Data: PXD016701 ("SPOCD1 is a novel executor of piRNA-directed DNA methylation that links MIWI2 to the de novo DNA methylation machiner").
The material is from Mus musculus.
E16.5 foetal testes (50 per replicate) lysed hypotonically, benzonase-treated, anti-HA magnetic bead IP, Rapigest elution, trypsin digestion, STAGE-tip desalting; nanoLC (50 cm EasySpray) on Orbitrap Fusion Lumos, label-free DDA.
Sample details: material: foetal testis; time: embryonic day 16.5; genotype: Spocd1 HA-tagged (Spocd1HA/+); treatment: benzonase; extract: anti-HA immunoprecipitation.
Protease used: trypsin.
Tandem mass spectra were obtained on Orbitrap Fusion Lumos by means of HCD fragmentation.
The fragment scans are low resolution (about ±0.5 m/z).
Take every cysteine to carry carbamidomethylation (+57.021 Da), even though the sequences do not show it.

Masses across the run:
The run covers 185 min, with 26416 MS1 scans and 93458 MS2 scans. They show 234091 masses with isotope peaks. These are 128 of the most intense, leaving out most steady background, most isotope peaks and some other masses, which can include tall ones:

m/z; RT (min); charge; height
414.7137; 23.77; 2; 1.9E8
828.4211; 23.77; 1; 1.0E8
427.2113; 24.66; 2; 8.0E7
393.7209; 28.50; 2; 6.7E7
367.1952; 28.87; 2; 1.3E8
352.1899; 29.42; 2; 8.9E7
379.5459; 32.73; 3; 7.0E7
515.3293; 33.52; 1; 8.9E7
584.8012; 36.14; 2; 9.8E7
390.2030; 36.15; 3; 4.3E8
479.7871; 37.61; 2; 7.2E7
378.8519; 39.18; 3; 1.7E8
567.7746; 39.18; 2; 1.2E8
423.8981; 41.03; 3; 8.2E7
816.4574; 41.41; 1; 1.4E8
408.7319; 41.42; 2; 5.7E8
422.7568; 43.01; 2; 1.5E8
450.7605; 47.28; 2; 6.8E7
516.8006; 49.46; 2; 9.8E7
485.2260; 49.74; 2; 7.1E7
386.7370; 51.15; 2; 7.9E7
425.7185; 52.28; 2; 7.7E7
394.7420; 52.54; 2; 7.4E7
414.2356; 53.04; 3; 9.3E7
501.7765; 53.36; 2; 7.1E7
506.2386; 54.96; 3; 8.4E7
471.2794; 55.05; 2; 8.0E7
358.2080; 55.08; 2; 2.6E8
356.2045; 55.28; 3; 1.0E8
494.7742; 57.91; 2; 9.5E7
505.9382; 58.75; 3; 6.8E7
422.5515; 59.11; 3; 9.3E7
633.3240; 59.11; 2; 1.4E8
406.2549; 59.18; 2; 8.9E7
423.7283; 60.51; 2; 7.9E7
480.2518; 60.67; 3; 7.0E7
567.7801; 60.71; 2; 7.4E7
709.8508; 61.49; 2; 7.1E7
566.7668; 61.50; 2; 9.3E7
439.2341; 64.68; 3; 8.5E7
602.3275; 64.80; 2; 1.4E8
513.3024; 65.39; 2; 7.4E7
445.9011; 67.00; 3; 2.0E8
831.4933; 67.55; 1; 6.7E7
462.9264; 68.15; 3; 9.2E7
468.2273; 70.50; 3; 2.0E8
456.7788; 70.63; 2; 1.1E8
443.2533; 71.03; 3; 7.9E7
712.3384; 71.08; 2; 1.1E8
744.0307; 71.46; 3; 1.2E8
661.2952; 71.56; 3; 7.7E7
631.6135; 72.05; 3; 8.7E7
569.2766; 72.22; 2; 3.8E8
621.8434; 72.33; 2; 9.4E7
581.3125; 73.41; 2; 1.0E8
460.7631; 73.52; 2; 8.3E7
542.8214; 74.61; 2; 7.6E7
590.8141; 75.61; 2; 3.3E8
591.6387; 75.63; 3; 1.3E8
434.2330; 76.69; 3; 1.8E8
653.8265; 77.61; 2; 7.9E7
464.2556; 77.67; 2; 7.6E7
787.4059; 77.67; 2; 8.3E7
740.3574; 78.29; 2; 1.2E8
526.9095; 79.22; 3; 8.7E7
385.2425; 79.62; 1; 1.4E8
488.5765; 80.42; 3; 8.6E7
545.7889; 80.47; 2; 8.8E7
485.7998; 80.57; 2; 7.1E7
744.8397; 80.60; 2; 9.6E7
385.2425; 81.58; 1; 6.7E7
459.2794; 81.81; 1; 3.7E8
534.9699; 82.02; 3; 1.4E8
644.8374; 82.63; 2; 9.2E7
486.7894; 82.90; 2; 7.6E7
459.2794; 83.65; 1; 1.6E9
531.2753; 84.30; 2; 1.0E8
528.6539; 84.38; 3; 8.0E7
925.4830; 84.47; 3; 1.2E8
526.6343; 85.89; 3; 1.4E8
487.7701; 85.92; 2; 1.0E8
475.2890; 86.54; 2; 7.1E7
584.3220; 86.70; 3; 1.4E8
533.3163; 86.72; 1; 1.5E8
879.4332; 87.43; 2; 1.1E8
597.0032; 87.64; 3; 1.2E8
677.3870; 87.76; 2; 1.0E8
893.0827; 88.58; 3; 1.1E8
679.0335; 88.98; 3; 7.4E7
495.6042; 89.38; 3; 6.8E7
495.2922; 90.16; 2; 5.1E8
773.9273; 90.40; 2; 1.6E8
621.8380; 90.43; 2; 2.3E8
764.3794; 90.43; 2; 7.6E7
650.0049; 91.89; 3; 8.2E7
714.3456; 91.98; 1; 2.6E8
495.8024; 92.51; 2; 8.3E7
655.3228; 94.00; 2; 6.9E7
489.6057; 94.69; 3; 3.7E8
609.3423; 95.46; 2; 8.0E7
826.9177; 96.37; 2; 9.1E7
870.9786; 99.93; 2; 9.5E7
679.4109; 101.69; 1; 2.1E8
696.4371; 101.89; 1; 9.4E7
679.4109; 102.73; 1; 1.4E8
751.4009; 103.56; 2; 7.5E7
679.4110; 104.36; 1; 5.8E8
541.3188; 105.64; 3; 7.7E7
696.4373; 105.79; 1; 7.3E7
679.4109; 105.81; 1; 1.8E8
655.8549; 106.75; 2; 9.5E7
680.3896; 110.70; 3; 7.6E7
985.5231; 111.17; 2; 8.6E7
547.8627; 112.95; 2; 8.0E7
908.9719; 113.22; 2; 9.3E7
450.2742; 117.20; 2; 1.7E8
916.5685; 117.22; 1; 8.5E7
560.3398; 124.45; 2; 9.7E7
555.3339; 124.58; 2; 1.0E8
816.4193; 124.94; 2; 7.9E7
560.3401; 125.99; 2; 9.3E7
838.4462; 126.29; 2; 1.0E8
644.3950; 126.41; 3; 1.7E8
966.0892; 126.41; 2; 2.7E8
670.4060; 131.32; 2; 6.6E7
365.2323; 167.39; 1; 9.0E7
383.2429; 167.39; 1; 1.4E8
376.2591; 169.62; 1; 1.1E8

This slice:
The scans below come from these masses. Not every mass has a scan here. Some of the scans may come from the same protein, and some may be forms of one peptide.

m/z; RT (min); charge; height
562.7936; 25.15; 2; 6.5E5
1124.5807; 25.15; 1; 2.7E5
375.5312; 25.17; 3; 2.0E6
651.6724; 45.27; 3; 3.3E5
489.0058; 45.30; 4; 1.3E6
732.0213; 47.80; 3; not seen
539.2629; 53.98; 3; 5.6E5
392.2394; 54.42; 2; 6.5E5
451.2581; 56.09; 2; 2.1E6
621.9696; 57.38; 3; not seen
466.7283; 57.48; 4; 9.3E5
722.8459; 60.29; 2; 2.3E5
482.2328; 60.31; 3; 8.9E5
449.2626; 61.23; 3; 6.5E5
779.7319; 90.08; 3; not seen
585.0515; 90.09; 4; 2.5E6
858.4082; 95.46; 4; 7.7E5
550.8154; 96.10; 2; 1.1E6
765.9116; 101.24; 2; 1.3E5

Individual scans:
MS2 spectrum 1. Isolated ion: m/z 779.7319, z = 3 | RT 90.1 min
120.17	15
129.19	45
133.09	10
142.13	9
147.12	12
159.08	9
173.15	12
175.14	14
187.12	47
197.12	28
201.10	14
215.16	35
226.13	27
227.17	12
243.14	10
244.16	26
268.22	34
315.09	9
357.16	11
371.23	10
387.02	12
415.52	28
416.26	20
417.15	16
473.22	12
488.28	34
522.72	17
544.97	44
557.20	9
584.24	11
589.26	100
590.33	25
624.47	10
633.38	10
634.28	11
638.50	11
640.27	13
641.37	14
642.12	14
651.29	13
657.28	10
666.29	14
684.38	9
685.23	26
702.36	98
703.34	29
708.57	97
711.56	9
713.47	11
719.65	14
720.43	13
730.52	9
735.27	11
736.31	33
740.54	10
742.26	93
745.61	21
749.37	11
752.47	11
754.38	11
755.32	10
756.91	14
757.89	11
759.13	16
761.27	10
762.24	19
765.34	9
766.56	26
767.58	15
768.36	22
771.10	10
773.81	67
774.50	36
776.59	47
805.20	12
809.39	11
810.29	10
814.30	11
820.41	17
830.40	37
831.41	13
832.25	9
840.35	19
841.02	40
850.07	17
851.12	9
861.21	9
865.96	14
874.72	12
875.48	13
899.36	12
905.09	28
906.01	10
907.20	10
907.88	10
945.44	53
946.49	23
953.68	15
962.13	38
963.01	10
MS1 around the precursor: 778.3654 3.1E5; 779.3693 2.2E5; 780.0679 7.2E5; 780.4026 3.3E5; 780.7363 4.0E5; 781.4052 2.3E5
Best hit: LTAENEKLCSFVDKLTAQNR - very high
Peak identities:
589.26 → y5
702.36 → y6
708.57 → y18(3+)
742.26 → y19(3+)
773.81 → precursor-18(3+)
945.44 → y8
776.59 → y13(2+)
187.12 → a2
962.13 → y16(2+)
830.40 → y7
215.16 → b2
488.28 → y4
703.34 → y6 M+1
197.12 → b2-18
905.09 → y15(2+)
590.33 → y5 M+1
946.49 → y8 M+1
768.36 → b7-18
840.35 → y14(2+)
417.15 → y3
120.17 → Imm-F
175.14 → y1
640.27 → b6-18 or y11(2+)
831.41 → y7 M+1
899.36 → b8
754.38 → b13(2+)
684.38 → y6-18

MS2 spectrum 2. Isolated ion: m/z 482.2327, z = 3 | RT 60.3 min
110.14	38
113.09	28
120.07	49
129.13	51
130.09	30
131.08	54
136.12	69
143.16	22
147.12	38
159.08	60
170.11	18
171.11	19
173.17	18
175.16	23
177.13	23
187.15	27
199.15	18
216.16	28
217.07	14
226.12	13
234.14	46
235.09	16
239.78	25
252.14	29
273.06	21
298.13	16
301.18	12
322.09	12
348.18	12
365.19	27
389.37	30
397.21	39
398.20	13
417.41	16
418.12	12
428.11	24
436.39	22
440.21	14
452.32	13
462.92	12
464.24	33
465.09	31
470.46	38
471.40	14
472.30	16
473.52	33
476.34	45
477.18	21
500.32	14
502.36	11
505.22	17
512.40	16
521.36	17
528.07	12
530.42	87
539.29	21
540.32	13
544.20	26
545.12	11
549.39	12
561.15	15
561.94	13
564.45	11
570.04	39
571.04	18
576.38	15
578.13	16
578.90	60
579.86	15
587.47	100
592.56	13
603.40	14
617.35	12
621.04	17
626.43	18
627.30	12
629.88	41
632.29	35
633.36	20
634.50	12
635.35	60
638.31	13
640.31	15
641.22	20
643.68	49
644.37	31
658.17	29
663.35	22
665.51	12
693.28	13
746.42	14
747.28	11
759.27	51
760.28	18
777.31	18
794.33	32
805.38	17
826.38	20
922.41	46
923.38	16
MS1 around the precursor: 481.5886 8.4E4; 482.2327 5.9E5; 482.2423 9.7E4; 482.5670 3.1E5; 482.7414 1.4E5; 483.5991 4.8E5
Best hit: GTINHYTNFYSK - very high
Peak identities:
587.47 → y9(2+)
530.42 → y8(2+)
136.12 → Imm-Y
159.08 → b2
131.08 → a2
759.27 → y6
129.13 → y1-18
643.68 → y10(2+)
120.07 → Imm-F
234.14 → y2
922.41 → y7
476.34 → precursor-18(3+)
397.21 → y3
147.12 → y1
110.14 → Imm-H
216.16 → y2-18
544.20 → y4
760.28 → y6 M+1
505.22 → b5-18
923.38 → y7 M+1
640.31 → y5-18
398.20 → y3 M+1
545.12 → y4 M+1

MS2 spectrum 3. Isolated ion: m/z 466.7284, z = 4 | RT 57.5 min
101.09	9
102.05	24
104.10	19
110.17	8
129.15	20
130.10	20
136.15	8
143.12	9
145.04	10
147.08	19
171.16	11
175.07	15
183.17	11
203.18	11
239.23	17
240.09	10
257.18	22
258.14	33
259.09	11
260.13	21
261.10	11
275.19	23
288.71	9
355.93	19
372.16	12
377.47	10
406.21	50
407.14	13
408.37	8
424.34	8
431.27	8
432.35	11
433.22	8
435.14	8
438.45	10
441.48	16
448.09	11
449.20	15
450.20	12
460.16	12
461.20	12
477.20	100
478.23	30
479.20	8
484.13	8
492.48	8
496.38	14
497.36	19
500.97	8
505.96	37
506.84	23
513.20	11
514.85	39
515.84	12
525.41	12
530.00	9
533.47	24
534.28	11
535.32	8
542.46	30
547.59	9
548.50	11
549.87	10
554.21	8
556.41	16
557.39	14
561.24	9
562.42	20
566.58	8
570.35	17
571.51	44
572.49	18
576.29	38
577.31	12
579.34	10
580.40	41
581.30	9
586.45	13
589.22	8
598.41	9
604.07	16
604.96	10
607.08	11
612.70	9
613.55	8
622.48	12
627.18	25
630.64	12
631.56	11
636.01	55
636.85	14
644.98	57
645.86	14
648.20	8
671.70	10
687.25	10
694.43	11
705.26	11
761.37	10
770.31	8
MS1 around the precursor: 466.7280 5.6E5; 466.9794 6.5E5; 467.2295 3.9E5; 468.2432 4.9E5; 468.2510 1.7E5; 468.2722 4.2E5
Best hit: QLRDKEEEMEVAMQK - very high
Peak identities:
477.20 → y4
644.98 → b10(2+)
636.01 → b10-18(2+)
406.21 → y3
580.40 → b9(2+)
514.85 → b8(2+)
576.29 → y5
505.96 → b8-18(2+)
258.14 → y2-17
478.23 → y4 M+1
275.19 → y2
257.18 → y2-18 or b4(2+)
147.08 → y1
104.10 → Imm-M
407.14 → y3 M+1
460.16 → y4-17
577.31 → y5 M+1
513.20 → b4
705.26 → y6
694.43 → b11(2+)
101.09 → a1
770.31 → b6

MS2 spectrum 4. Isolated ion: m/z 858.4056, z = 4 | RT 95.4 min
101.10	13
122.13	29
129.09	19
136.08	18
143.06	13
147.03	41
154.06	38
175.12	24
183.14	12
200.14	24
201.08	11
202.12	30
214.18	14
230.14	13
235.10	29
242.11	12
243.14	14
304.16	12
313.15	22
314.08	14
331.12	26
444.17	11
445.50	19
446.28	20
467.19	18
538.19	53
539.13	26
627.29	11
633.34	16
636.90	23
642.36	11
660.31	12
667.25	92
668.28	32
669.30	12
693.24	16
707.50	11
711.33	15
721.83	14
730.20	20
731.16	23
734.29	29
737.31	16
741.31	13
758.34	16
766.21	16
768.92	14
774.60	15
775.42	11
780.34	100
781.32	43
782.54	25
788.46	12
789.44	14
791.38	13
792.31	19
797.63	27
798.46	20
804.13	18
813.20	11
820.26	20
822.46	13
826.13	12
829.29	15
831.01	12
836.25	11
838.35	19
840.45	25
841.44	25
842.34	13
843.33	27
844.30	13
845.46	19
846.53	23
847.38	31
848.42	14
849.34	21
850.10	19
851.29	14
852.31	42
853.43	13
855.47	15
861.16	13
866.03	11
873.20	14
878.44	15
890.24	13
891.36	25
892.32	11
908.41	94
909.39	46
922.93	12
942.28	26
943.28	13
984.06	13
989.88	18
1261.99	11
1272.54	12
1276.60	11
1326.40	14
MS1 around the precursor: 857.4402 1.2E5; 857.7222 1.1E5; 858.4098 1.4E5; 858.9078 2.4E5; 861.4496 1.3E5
Best hit: SM(ox)TQSNTLTKDEDVQR(cit)DLENSLQIEAYER - low / SM(ox)TQSNTLTKDEDVQRDLEN(deam)SLQIEAYER - very low / SM(ox)TQSNTLTKDEDVQ(deam)RDLENSLQIEAYER - very low / SM(ox)TQSNTLTKDEDVQRDLENSLQIEAYER isolated at M+1 - very low
Peak identities, assuming the first:
780.34 → y6
908.41 → y7
667.25 → y5
538.19 → y4
909.39 → y7 M+1
781.32 → y6 M+1
668.28 → y5 M+1
235.10 → b2
734.29 → b13(2+)
891.36 → y7-17
175.12 → y1
467.19 → y3
136.08 → Imm-Y
766.21 → b7
984.06 → b17(2+)
304.16 → y2
1276.60 → y21(2+)
892.32 → y7-17 M+1
1261.99 → b22(2+)

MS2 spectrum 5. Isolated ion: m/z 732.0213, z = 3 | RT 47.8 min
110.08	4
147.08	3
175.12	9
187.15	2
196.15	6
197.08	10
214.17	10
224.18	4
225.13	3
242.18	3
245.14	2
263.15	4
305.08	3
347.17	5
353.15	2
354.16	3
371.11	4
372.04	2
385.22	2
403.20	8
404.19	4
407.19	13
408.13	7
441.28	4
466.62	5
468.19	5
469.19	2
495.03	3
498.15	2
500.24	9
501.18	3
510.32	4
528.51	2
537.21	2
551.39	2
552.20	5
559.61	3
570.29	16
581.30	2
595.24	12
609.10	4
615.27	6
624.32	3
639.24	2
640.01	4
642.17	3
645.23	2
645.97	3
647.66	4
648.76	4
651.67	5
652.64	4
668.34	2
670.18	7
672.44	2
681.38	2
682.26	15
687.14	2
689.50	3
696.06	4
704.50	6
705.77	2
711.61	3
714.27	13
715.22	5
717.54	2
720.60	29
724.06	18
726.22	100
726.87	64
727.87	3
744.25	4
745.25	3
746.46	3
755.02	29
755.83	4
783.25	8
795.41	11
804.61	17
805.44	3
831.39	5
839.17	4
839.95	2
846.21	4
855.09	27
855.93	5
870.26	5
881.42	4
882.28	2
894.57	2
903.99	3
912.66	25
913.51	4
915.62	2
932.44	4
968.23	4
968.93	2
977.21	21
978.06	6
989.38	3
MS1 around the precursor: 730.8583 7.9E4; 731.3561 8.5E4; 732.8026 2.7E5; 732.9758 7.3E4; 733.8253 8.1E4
Best hit: QLEDTVTLRQEHEDSTHR - very high
Peak identities:
755.02 → y12(2+)
855.09 → y14(2+)
912.66 → y15(2+)
977.21 → y16(2+)
804.61 → y13(2+)
795.41 → y13-18(2+)
214.17 → a2
500.24 → y4
175.12 → y1
615.27 → y5
881.42 → y7
744.25 → y6
110.08 → Imm-H
371.11 → b3
242.18 → b2
501.18 → y4 M+1
882.28 → y7 M+1

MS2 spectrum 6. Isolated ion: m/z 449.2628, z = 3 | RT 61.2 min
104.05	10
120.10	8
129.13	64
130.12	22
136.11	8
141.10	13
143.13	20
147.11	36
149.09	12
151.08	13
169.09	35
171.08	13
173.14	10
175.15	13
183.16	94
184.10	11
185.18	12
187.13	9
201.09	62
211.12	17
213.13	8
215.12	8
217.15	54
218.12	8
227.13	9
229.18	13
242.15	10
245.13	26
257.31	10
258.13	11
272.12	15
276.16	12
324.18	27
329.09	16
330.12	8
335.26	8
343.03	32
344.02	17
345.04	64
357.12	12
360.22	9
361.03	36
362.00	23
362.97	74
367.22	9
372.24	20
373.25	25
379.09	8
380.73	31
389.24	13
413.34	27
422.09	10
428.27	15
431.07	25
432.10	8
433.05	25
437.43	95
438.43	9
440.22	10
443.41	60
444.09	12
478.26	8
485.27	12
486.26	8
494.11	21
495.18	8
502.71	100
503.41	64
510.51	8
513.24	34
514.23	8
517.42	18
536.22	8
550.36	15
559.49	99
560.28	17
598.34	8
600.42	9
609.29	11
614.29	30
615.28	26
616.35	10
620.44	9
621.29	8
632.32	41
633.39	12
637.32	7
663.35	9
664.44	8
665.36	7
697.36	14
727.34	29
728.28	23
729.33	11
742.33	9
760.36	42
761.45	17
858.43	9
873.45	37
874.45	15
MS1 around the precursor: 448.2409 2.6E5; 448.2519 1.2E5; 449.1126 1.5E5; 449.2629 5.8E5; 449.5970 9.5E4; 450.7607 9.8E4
Best hit: EVLMLKDKLEK - very high
Peak identities:
502.71 → y8(2+)
559.49 → y9(2+)
437.43 → y7(2+)
129.13 → y1-18
201.09 → a2
443.41 → precursor-18(3+)
760.36 → y6
632.32 → y5
873.45 → y7
147.11 → y1
380.73 → y6(2+)
324.18 → b3-18
517.42 → y4
761.45 → y6 M+1
874.45 → y7 M+1
229.18 → b2
389.24 → y3
633.39 → y5 M+1
276.16 → y2
258.13 → y2-18
104.05 → Imm-M
536.22 → b9(2+)

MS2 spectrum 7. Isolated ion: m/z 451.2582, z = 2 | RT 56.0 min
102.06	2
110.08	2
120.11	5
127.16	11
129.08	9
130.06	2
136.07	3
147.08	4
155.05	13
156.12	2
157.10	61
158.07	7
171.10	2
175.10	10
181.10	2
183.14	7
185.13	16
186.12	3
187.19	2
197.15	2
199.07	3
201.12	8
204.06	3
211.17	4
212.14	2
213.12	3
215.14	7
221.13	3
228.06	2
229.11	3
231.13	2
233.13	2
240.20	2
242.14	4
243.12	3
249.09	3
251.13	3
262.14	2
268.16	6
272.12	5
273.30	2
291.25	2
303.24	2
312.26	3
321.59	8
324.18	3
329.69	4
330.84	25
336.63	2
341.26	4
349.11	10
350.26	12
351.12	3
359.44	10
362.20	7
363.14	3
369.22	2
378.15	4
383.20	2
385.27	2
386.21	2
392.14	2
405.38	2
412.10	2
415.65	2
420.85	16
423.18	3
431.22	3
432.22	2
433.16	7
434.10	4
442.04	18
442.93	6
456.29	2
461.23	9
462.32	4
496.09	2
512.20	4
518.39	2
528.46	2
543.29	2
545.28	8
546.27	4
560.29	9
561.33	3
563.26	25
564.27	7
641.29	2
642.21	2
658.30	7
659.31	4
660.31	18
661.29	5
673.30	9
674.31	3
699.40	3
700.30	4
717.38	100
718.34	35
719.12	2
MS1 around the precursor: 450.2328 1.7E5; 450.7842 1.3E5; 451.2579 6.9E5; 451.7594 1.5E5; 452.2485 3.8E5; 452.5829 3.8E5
Best hit: AIGPLTSSR - very high
Peak identities:
717.38 → y7
157.10 → a2 or y1-18
718.34 → y7 M+1
330.84 → y6(2+)
563.26 → y5
442.04 → precursor-18(2+)
660.31 → y6
185.13 → b2
350.26 → y7-18(2+)
175.10 → y1
359.44 → y7(2+)
349.11 → y3
545.28 → y5-18
564.27 → y5 M+1
433.16 → y4-17
661.29 → y6 M+1
700.30 → y7-17
242.14 → b3
262.14 → y2

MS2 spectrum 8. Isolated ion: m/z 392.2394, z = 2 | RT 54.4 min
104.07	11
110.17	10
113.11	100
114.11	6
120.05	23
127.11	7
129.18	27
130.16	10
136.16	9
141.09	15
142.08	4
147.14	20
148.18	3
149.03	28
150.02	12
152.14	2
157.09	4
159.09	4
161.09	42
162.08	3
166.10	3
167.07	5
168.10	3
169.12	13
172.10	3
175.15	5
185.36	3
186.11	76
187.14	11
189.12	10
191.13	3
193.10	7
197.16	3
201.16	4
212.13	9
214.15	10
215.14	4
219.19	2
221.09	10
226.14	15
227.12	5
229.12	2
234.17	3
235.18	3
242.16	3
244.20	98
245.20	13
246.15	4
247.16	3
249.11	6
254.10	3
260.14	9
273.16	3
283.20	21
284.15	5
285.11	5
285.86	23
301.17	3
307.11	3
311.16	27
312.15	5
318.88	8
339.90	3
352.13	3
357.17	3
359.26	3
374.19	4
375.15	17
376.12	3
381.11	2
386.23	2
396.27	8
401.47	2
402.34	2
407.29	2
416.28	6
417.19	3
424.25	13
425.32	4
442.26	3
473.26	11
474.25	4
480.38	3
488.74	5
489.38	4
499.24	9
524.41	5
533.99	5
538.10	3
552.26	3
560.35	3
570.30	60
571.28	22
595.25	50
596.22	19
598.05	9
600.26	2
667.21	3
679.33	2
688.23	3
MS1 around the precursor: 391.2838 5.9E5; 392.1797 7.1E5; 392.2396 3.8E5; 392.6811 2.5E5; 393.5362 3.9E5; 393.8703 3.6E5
Best hit: NVPGGVLK - very high
Peak identities:
186.11 → a2
570.30 → y6
311.16 → b3
285.86 → y6(2+)
571.28 → y6 M+1
283.20 → a3
147.14 → y1
473.26 → y5
214.15 → b2
260.14 → y2
416.28 → y4
474.25 → y5 M+1
197.16 → b2-17
359.26 → y3

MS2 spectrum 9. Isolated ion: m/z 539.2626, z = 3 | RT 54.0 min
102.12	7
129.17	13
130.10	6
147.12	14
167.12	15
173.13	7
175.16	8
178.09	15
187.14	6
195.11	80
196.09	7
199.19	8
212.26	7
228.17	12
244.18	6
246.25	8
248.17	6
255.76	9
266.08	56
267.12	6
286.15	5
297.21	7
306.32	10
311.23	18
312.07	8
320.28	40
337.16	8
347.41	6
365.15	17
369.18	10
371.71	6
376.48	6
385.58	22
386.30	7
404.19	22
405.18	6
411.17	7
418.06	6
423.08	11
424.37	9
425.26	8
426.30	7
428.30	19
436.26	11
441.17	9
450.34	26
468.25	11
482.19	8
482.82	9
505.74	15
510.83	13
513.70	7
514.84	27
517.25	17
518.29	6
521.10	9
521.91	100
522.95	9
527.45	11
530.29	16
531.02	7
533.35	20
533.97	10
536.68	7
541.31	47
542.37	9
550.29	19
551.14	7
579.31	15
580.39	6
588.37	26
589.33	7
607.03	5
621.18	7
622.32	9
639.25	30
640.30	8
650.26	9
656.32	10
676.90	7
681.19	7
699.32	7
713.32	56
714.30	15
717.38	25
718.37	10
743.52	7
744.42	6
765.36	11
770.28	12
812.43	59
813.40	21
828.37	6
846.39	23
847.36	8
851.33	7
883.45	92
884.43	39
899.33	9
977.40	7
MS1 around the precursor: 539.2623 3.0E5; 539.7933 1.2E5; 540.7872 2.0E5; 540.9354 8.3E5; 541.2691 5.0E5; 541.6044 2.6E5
Best hit: ERHSEMEEAIGTVK - very high
Peak identities:
541.31 → b9-18(2+)
320.28 → b5(2+)
639.25 → b5
514.84 → b8(2+)
450.34 → b7(2+)
588.37 → y6
717.38 → y7
846.39 → y8
404.19 → y4
385.58 → b6(2+)
533.35 → precursor-18(3+)
550.29 → b9(2+)
517.25 → y5
505.74 → b8-18(2+)
147.12 → y1
228.17 → y2-18
770.28 → b6
423.08 → b3
718.37 → y7 M+1
899.33 → b7
255.76 → b4(2+)
441.17 → b7-18(2+)
847.36 → y8 M+1
640.30 → b5 M+1
246.25 → y2
482.19 → a4
699.32 → y7-18
977.40 → y9
589.33 → y6 M+1
518.29 → y5 M+1
828.37 → y8-18
286.15 → b2

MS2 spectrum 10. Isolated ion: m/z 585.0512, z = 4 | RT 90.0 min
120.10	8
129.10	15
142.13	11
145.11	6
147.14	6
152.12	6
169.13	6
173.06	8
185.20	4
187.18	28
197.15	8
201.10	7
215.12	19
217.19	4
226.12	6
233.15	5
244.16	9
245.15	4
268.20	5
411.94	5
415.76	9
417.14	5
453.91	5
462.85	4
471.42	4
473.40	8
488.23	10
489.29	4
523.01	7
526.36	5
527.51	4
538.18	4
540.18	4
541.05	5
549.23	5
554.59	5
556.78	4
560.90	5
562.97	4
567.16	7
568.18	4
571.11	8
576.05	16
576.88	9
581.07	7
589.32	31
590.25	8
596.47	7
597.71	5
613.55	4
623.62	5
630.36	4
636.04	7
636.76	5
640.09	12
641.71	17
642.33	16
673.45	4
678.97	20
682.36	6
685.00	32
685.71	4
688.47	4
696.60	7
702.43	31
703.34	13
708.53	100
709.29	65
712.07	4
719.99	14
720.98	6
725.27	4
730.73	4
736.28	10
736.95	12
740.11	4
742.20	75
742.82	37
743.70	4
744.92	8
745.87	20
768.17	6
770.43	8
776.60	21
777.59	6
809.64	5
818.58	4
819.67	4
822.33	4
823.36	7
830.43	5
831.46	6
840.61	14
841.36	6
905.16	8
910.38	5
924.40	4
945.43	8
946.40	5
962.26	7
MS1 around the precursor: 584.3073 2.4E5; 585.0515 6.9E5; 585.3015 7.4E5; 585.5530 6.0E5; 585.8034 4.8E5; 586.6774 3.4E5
The same neutral mass as scan 1, at another charge and at about the same time. Shared peaks include that scan's y5, y6, y7, y8, y13(2+), y14(2+), y18(3+) and y19(3+).
Best hit: LTAENEKLCSFVDKLTAQNR - very high
Peak identities:
708.53 → y18(3+)
742.20 → y19(3+)
685.00 → y17(3+)
589.32 → y5
702.43 → y6
187.18 → a2
776.60 → y13(2+)
215.12 → b2
840.61 → y14(2+)
719.99 → y12(2+)
703.34 → y6 M+1
640.09 → y11(2+)
488.23 → y4
415.76 → y7(2+)
945.43 → y8
590.25 → y5 M+1
120.10 → Imm-F
830.43 → y7
946.40 → y8 M+1
417.14 → y3
489.29 → y4 M+1

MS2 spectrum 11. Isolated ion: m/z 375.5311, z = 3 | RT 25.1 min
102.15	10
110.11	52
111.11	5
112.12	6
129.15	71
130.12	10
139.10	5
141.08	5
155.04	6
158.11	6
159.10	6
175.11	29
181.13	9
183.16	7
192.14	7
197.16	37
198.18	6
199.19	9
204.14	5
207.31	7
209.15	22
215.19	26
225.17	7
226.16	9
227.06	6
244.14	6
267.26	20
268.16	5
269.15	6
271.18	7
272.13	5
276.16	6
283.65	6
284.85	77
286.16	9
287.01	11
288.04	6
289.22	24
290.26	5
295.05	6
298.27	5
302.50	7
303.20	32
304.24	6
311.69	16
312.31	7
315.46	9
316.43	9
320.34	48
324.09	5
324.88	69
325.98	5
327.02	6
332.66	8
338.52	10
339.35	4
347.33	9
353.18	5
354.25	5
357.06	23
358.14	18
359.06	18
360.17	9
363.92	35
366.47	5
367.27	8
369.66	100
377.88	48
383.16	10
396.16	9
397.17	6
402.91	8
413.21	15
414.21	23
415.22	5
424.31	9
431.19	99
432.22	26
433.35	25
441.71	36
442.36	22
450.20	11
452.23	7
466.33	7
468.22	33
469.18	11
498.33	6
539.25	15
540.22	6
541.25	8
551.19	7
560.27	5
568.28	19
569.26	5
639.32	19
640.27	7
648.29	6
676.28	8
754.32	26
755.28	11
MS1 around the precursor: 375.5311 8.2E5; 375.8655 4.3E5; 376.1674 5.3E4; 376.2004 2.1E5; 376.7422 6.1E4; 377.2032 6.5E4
Best hit: ELKDAHQQR - very high
Peak identities:
369.66 → precursor-18(3+)
431.19 → y3
284.85 → y4(2+)
110.11 → Imm-H
377.88 → y6(2+)
320.34 → y5(2+)
441.71 → y7(2+)
468.22 → b4-18
303.20 → y2
175.11 → y1
754.32 → y6
215.19 → a2
432.22 → y3 M+1
414.21 → y3-17
639.32 → y5
568.28 → y4
413.21 → y3-18
539.25 → b5-18
469.18 → b4-18 M+1
755.28 → y6 M+1
286.16 → y2-17
640.27 → y5 M+1
158.11 → y1-17
498.33 → y8(2+)
569.26 → y4 M+1
415.22 → y3-17 M+1
353.18 → b3-18

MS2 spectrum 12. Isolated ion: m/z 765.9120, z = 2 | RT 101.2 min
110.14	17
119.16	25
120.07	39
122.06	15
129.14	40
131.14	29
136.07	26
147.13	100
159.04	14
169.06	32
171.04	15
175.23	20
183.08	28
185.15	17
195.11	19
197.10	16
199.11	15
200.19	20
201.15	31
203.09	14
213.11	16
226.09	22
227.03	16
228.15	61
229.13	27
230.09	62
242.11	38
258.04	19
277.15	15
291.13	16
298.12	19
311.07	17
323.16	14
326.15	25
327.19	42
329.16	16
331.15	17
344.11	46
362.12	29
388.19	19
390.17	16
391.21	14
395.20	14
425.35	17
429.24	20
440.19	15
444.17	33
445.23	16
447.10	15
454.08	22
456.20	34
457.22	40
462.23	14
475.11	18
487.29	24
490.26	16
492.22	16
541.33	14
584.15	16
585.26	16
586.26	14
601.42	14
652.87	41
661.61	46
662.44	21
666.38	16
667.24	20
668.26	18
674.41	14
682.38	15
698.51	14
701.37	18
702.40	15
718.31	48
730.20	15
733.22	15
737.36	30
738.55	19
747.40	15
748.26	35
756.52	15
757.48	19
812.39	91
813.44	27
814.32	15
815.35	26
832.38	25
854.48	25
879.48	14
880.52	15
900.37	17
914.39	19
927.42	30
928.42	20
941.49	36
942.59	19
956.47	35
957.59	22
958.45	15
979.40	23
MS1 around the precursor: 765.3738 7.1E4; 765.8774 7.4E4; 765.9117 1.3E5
Best hit: TQNLFDPEVVQIK - very high
Peak identities:
147.13 → y1
812.39 → y7
230.09 → b2
344.11 → b3
327.19 → b3-17
457.22 → b4
129.14 → y1-18
120.07 → Imm-F
242.11 → y2-18
927.42 → y8
813.44 → y7 M+1
326.15 → b3-18
487.29 → y4
429.24 → a4
388.19 → y3
213.11 → b2-17
440.19 → b4-17

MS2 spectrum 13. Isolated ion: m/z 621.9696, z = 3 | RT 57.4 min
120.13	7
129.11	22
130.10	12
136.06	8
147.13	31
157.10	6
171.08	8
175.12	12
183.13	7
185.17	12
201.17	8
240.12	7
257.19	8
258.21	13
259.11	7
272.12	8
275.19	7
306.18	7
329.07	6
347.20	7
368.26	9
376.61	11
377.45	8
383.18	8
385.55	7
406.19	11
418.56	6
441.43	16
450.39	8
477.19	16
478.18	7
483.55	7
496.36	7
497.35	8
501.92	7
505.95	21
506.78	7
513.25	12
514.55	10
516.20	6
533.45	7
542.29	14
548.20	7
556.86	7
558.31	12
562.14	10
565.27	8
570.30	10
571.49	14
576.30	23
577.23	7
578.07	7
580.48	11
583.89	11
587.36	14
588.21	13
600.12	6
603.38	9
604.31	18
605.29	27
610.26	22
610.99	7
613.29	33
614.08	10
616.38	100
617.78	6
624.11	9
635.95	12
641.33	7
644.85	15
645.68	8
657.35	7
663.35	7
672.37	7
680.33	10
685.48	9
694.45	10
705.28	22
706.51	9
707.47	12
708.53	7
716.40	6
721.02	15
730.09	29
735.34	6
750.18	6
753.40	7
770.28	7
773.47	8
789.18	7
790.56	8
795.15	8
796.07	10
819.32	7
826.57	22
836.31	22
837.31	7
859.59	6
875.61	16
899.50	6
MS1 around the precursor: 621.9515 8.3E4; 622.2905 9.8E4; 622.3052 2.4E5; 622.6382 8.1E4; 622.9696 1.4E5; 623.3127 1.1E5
Same neutral mass as scan 3, in a different charge state and at about the same time. Shared peaks include scan 3's b10(2+), b11(2+), y1, y2, y3, y4, y5 and y6.
Best hit: QLRDKEEEMEVAMQK - very high
Peak identities:
613.29 → a5
147.13 → y1
730.09 → b12(2+)
576.30 → y5
836.31 → y7
705.28 → y6
477.19 → y4
644.85 → b10(2+)
558.31 → y5-18
513.25 → b4
580.48 → b9(2+)
406.19 → y3
694.45 → b11(2+)
685.48 → b11-18(2+)
450.39 → b7(2+)
837.31 → y7 M+1
275.19 → y2
577.23 → y5 M+1
641.33 → b5
478.18 → y4 M+1
770.28 → b6
899.50 → b7

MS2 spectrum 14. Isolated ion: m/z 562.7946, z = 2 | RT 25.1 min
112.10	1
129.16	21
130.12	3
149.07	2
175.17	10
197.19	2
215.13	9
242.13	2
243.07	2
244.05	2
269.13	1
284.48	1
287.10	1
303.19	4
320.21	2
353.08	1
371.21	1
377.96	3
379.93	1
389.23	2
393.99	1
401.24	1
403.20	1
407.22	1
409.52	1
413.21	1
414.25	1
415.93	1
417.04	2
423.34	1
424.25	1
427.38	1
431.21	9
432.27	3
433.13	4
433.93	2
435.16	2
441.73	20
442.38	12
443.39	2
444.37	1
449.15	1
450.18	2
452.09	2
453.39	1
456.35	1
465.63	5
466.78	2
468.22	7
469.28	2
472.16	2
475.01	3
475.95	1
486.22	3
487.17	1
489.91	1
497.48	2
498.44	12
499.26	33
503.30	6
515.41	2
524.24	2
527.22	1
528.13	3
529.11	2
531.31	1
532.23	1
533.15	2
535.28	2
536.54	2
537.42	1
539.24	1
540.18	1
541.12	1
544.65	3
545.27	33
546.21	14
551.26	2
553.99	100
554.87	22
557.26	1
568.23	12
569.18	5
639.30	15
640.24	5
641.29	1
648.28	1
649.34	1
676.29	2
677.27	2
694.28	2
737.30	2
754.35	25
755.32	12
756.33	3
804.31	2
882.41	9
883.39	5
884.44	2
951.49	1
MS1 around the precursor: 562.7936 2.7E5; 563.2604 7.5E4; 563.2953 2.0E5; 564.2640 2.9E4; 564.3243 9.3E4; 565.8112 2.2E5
Same neutral mass as scan 11, in a different charge state and at about the same time. Recurring here: that scan's y2, y3, y4, y5, y5(2+), y6, y7(2+) and y8(2+).
Best hit: ELKDAHQQR - very high
Peak identities:
553.99 → precursor-18(2+)
754.35 → y6
441.73 → y7(2+)
639.30 → y5
498.44 → y8(2+)
568.23 → y4
755.32 → y6 M+1
175.17 → y1
431.21 → y3
882.41 → y7
215.13 → a2
468.22 → b4-18
640.24 → y5 M+1
883.39 → y7 M+1
569.18 → y4 M+1
303.19 → y2
432.27 → y3 M+1
486.22 → b4
320.21 → y5(2+)
676.29 → b6-18

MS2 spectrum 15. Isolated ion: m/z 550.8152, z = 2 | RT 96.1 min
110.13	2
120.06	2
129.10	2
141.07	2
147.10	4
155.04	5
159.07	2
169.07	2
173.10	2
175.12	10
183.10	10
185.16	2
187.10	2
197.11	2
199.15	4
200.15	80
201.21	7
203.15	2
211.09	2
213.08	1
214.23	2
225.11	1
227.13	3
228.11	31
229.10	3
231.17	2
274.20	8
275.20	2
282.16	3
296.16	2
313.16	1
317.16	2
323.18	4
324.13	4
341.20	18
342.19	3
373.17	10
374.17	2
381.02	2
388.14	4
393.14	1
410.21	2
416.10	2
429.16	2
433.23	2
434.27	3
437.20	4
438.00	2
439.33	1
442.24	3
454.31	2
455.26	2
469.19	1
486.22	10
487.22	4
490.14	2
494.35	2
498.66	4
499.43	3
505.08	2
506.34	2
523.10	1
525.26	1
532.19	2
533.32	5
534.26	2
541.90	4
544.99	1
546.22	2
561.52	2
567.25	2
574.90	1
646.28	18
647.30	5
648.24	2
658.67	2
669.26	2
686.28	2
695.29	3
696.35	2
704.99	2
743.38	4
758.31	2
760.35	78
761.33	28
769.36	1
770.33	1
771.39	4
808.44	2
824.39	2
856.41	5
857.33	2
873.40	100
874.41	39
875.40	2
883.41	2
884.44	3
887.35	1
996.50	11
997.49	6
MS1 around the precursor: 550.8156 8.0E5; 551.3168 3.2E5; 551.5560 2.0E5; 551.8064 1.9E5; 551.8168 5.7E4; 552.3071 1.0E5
Best hit: NLLNCLVVR - very high
Peak identities:
873.40 → y7
200.15 → a2
760.35 → y6
874.41 → y7 M+1
228.11 → b2
761.33 → y6 M+1
646.28 → y5
341.20 → b3
486.22 → y4
175.12 → y1
373.17 → y3
274.20 → y2
647.30 → y5 M+1
856.41 → y7-17
541.90 → precursor-18(2+)
324.13 → b3-17
323.18 → b3-18
487.22 → y4 M+1
743.38 → y6-17
857.33 → y7-17 M+1
374.17 → y3 M+1

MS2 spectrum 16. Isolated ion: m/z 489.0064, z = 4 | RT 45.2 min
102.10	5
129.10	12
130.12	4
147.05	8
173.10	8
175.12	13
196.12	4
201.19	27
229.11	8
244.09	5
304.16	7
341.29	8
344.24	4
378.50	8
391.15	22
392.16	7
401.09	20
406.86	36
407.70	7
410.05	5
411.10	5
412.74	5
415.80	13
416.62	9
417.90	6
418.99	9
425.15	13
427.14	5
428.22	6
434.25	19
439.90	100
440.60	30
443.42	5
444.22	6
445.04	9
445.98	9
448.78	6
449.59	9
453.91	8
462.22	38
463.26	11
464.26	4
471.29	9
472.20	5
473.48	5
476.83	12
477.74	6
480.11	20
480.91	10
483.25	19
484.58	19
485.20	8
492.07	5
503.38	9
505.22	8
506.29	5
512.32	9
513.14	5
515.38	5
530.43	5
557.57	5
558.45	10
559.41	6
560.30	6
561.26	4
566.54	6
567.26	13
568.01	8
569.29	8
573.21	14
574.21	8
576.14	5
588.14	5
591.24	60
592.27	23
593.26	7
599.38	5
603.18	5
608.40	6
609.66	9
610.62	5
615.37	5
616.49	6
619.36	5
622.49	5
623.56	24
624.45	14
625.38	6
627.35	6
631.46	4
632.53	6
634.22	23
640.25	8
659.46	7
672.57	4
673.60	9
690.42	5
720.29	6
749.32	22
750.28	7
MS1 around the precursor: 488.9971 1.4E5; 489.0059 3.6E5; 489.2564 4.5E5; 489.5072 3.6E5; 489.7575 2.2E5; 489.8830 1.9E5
Best hit: QEKEELHKQLVEASER - very high
Peak identities:
591.24 → y5
462.22 → y4
592.27 → y5 M+1
391.15 → y3
484.58 → precursor-18(4+)
573.21 → y5-18
175.12 → y1
463.26 → y4 M+1
304.16 → y2
392.16 → y3 M+1
690.42 → y6

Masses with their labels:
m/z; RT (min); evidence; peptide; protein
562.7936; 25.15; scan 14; ELKDAHQQR; Cdc42bpb
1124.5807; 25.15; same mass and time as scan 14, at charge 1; ELKDAHQQR; Cdc42bpb
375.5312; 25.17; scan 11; ELKDAHQQR; Cdc42bpb
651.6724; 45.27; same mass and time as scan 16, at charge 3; QEKEELHKQLVEASER; Cdc42bpb
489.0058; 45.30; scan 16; QEKEELHKQLVEASER; Cdc42bpb
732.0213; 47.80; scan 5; QLEDTVTLRQEHEDSTHR; Cdc42bpb
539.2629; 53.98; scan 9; ERHSEMEEAIGTVK; Cdc42bpb
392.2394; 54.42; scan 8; NVPGGVLK; Cul7
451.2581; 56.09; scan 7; AIGPLTSSR; Cul7
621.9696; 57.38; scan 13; QLRDKEEEMEVAMQK; Cdc42bpb
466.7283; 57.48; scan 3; QLRDKEEEMEVAMQK; Cdc42bpb
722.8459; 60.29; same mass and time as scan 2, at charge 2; GTINHYTNFYSK; Cul7
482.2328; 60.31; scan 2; GTINHYTNFYSK; Cul7
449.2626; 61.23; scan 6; EVLMLKDKLEK; Cdc42bpb
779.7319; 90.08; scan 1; LTAENEKLCSFVDKLTAQNR; Cdc42bpb
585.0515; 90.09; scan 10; LTAENEKLCSFVDKLTAQNR; Cdc42bpb
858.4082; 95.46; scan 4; SM(ox)TQSNTLTKDEDVQR(cit)DLENSLQIEAYER (modification uncertain); Cdc42bpb
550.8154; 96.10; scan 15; NLLNCLVVR; Cul7
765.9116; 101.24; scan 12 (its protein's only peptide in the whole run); TQNLFDPEVVQIK; Mbip (rests on one peptide)

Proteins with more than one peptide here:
- Scans 1, 3, 4, 5, 6, 9, 10, 11, 13, 14 and 16: 8 peptides of Serine/threonine-protein kinase MRCK beta (Cdc42bpb, Q7TT50). These scans cover residues 417-445, 510-527, 540-555, 562-570, 597-611, 732-742, 746-759 and 776-795 of its 1713 residues.
- Scans 2, 7, 8 and 15: 4 peptides of Cullin-7 (Cul7, Q8VE73). These scans cover residues 1411-1422, 1492-1500, 1510-1517 and 1556-1564 of its 1689 residues.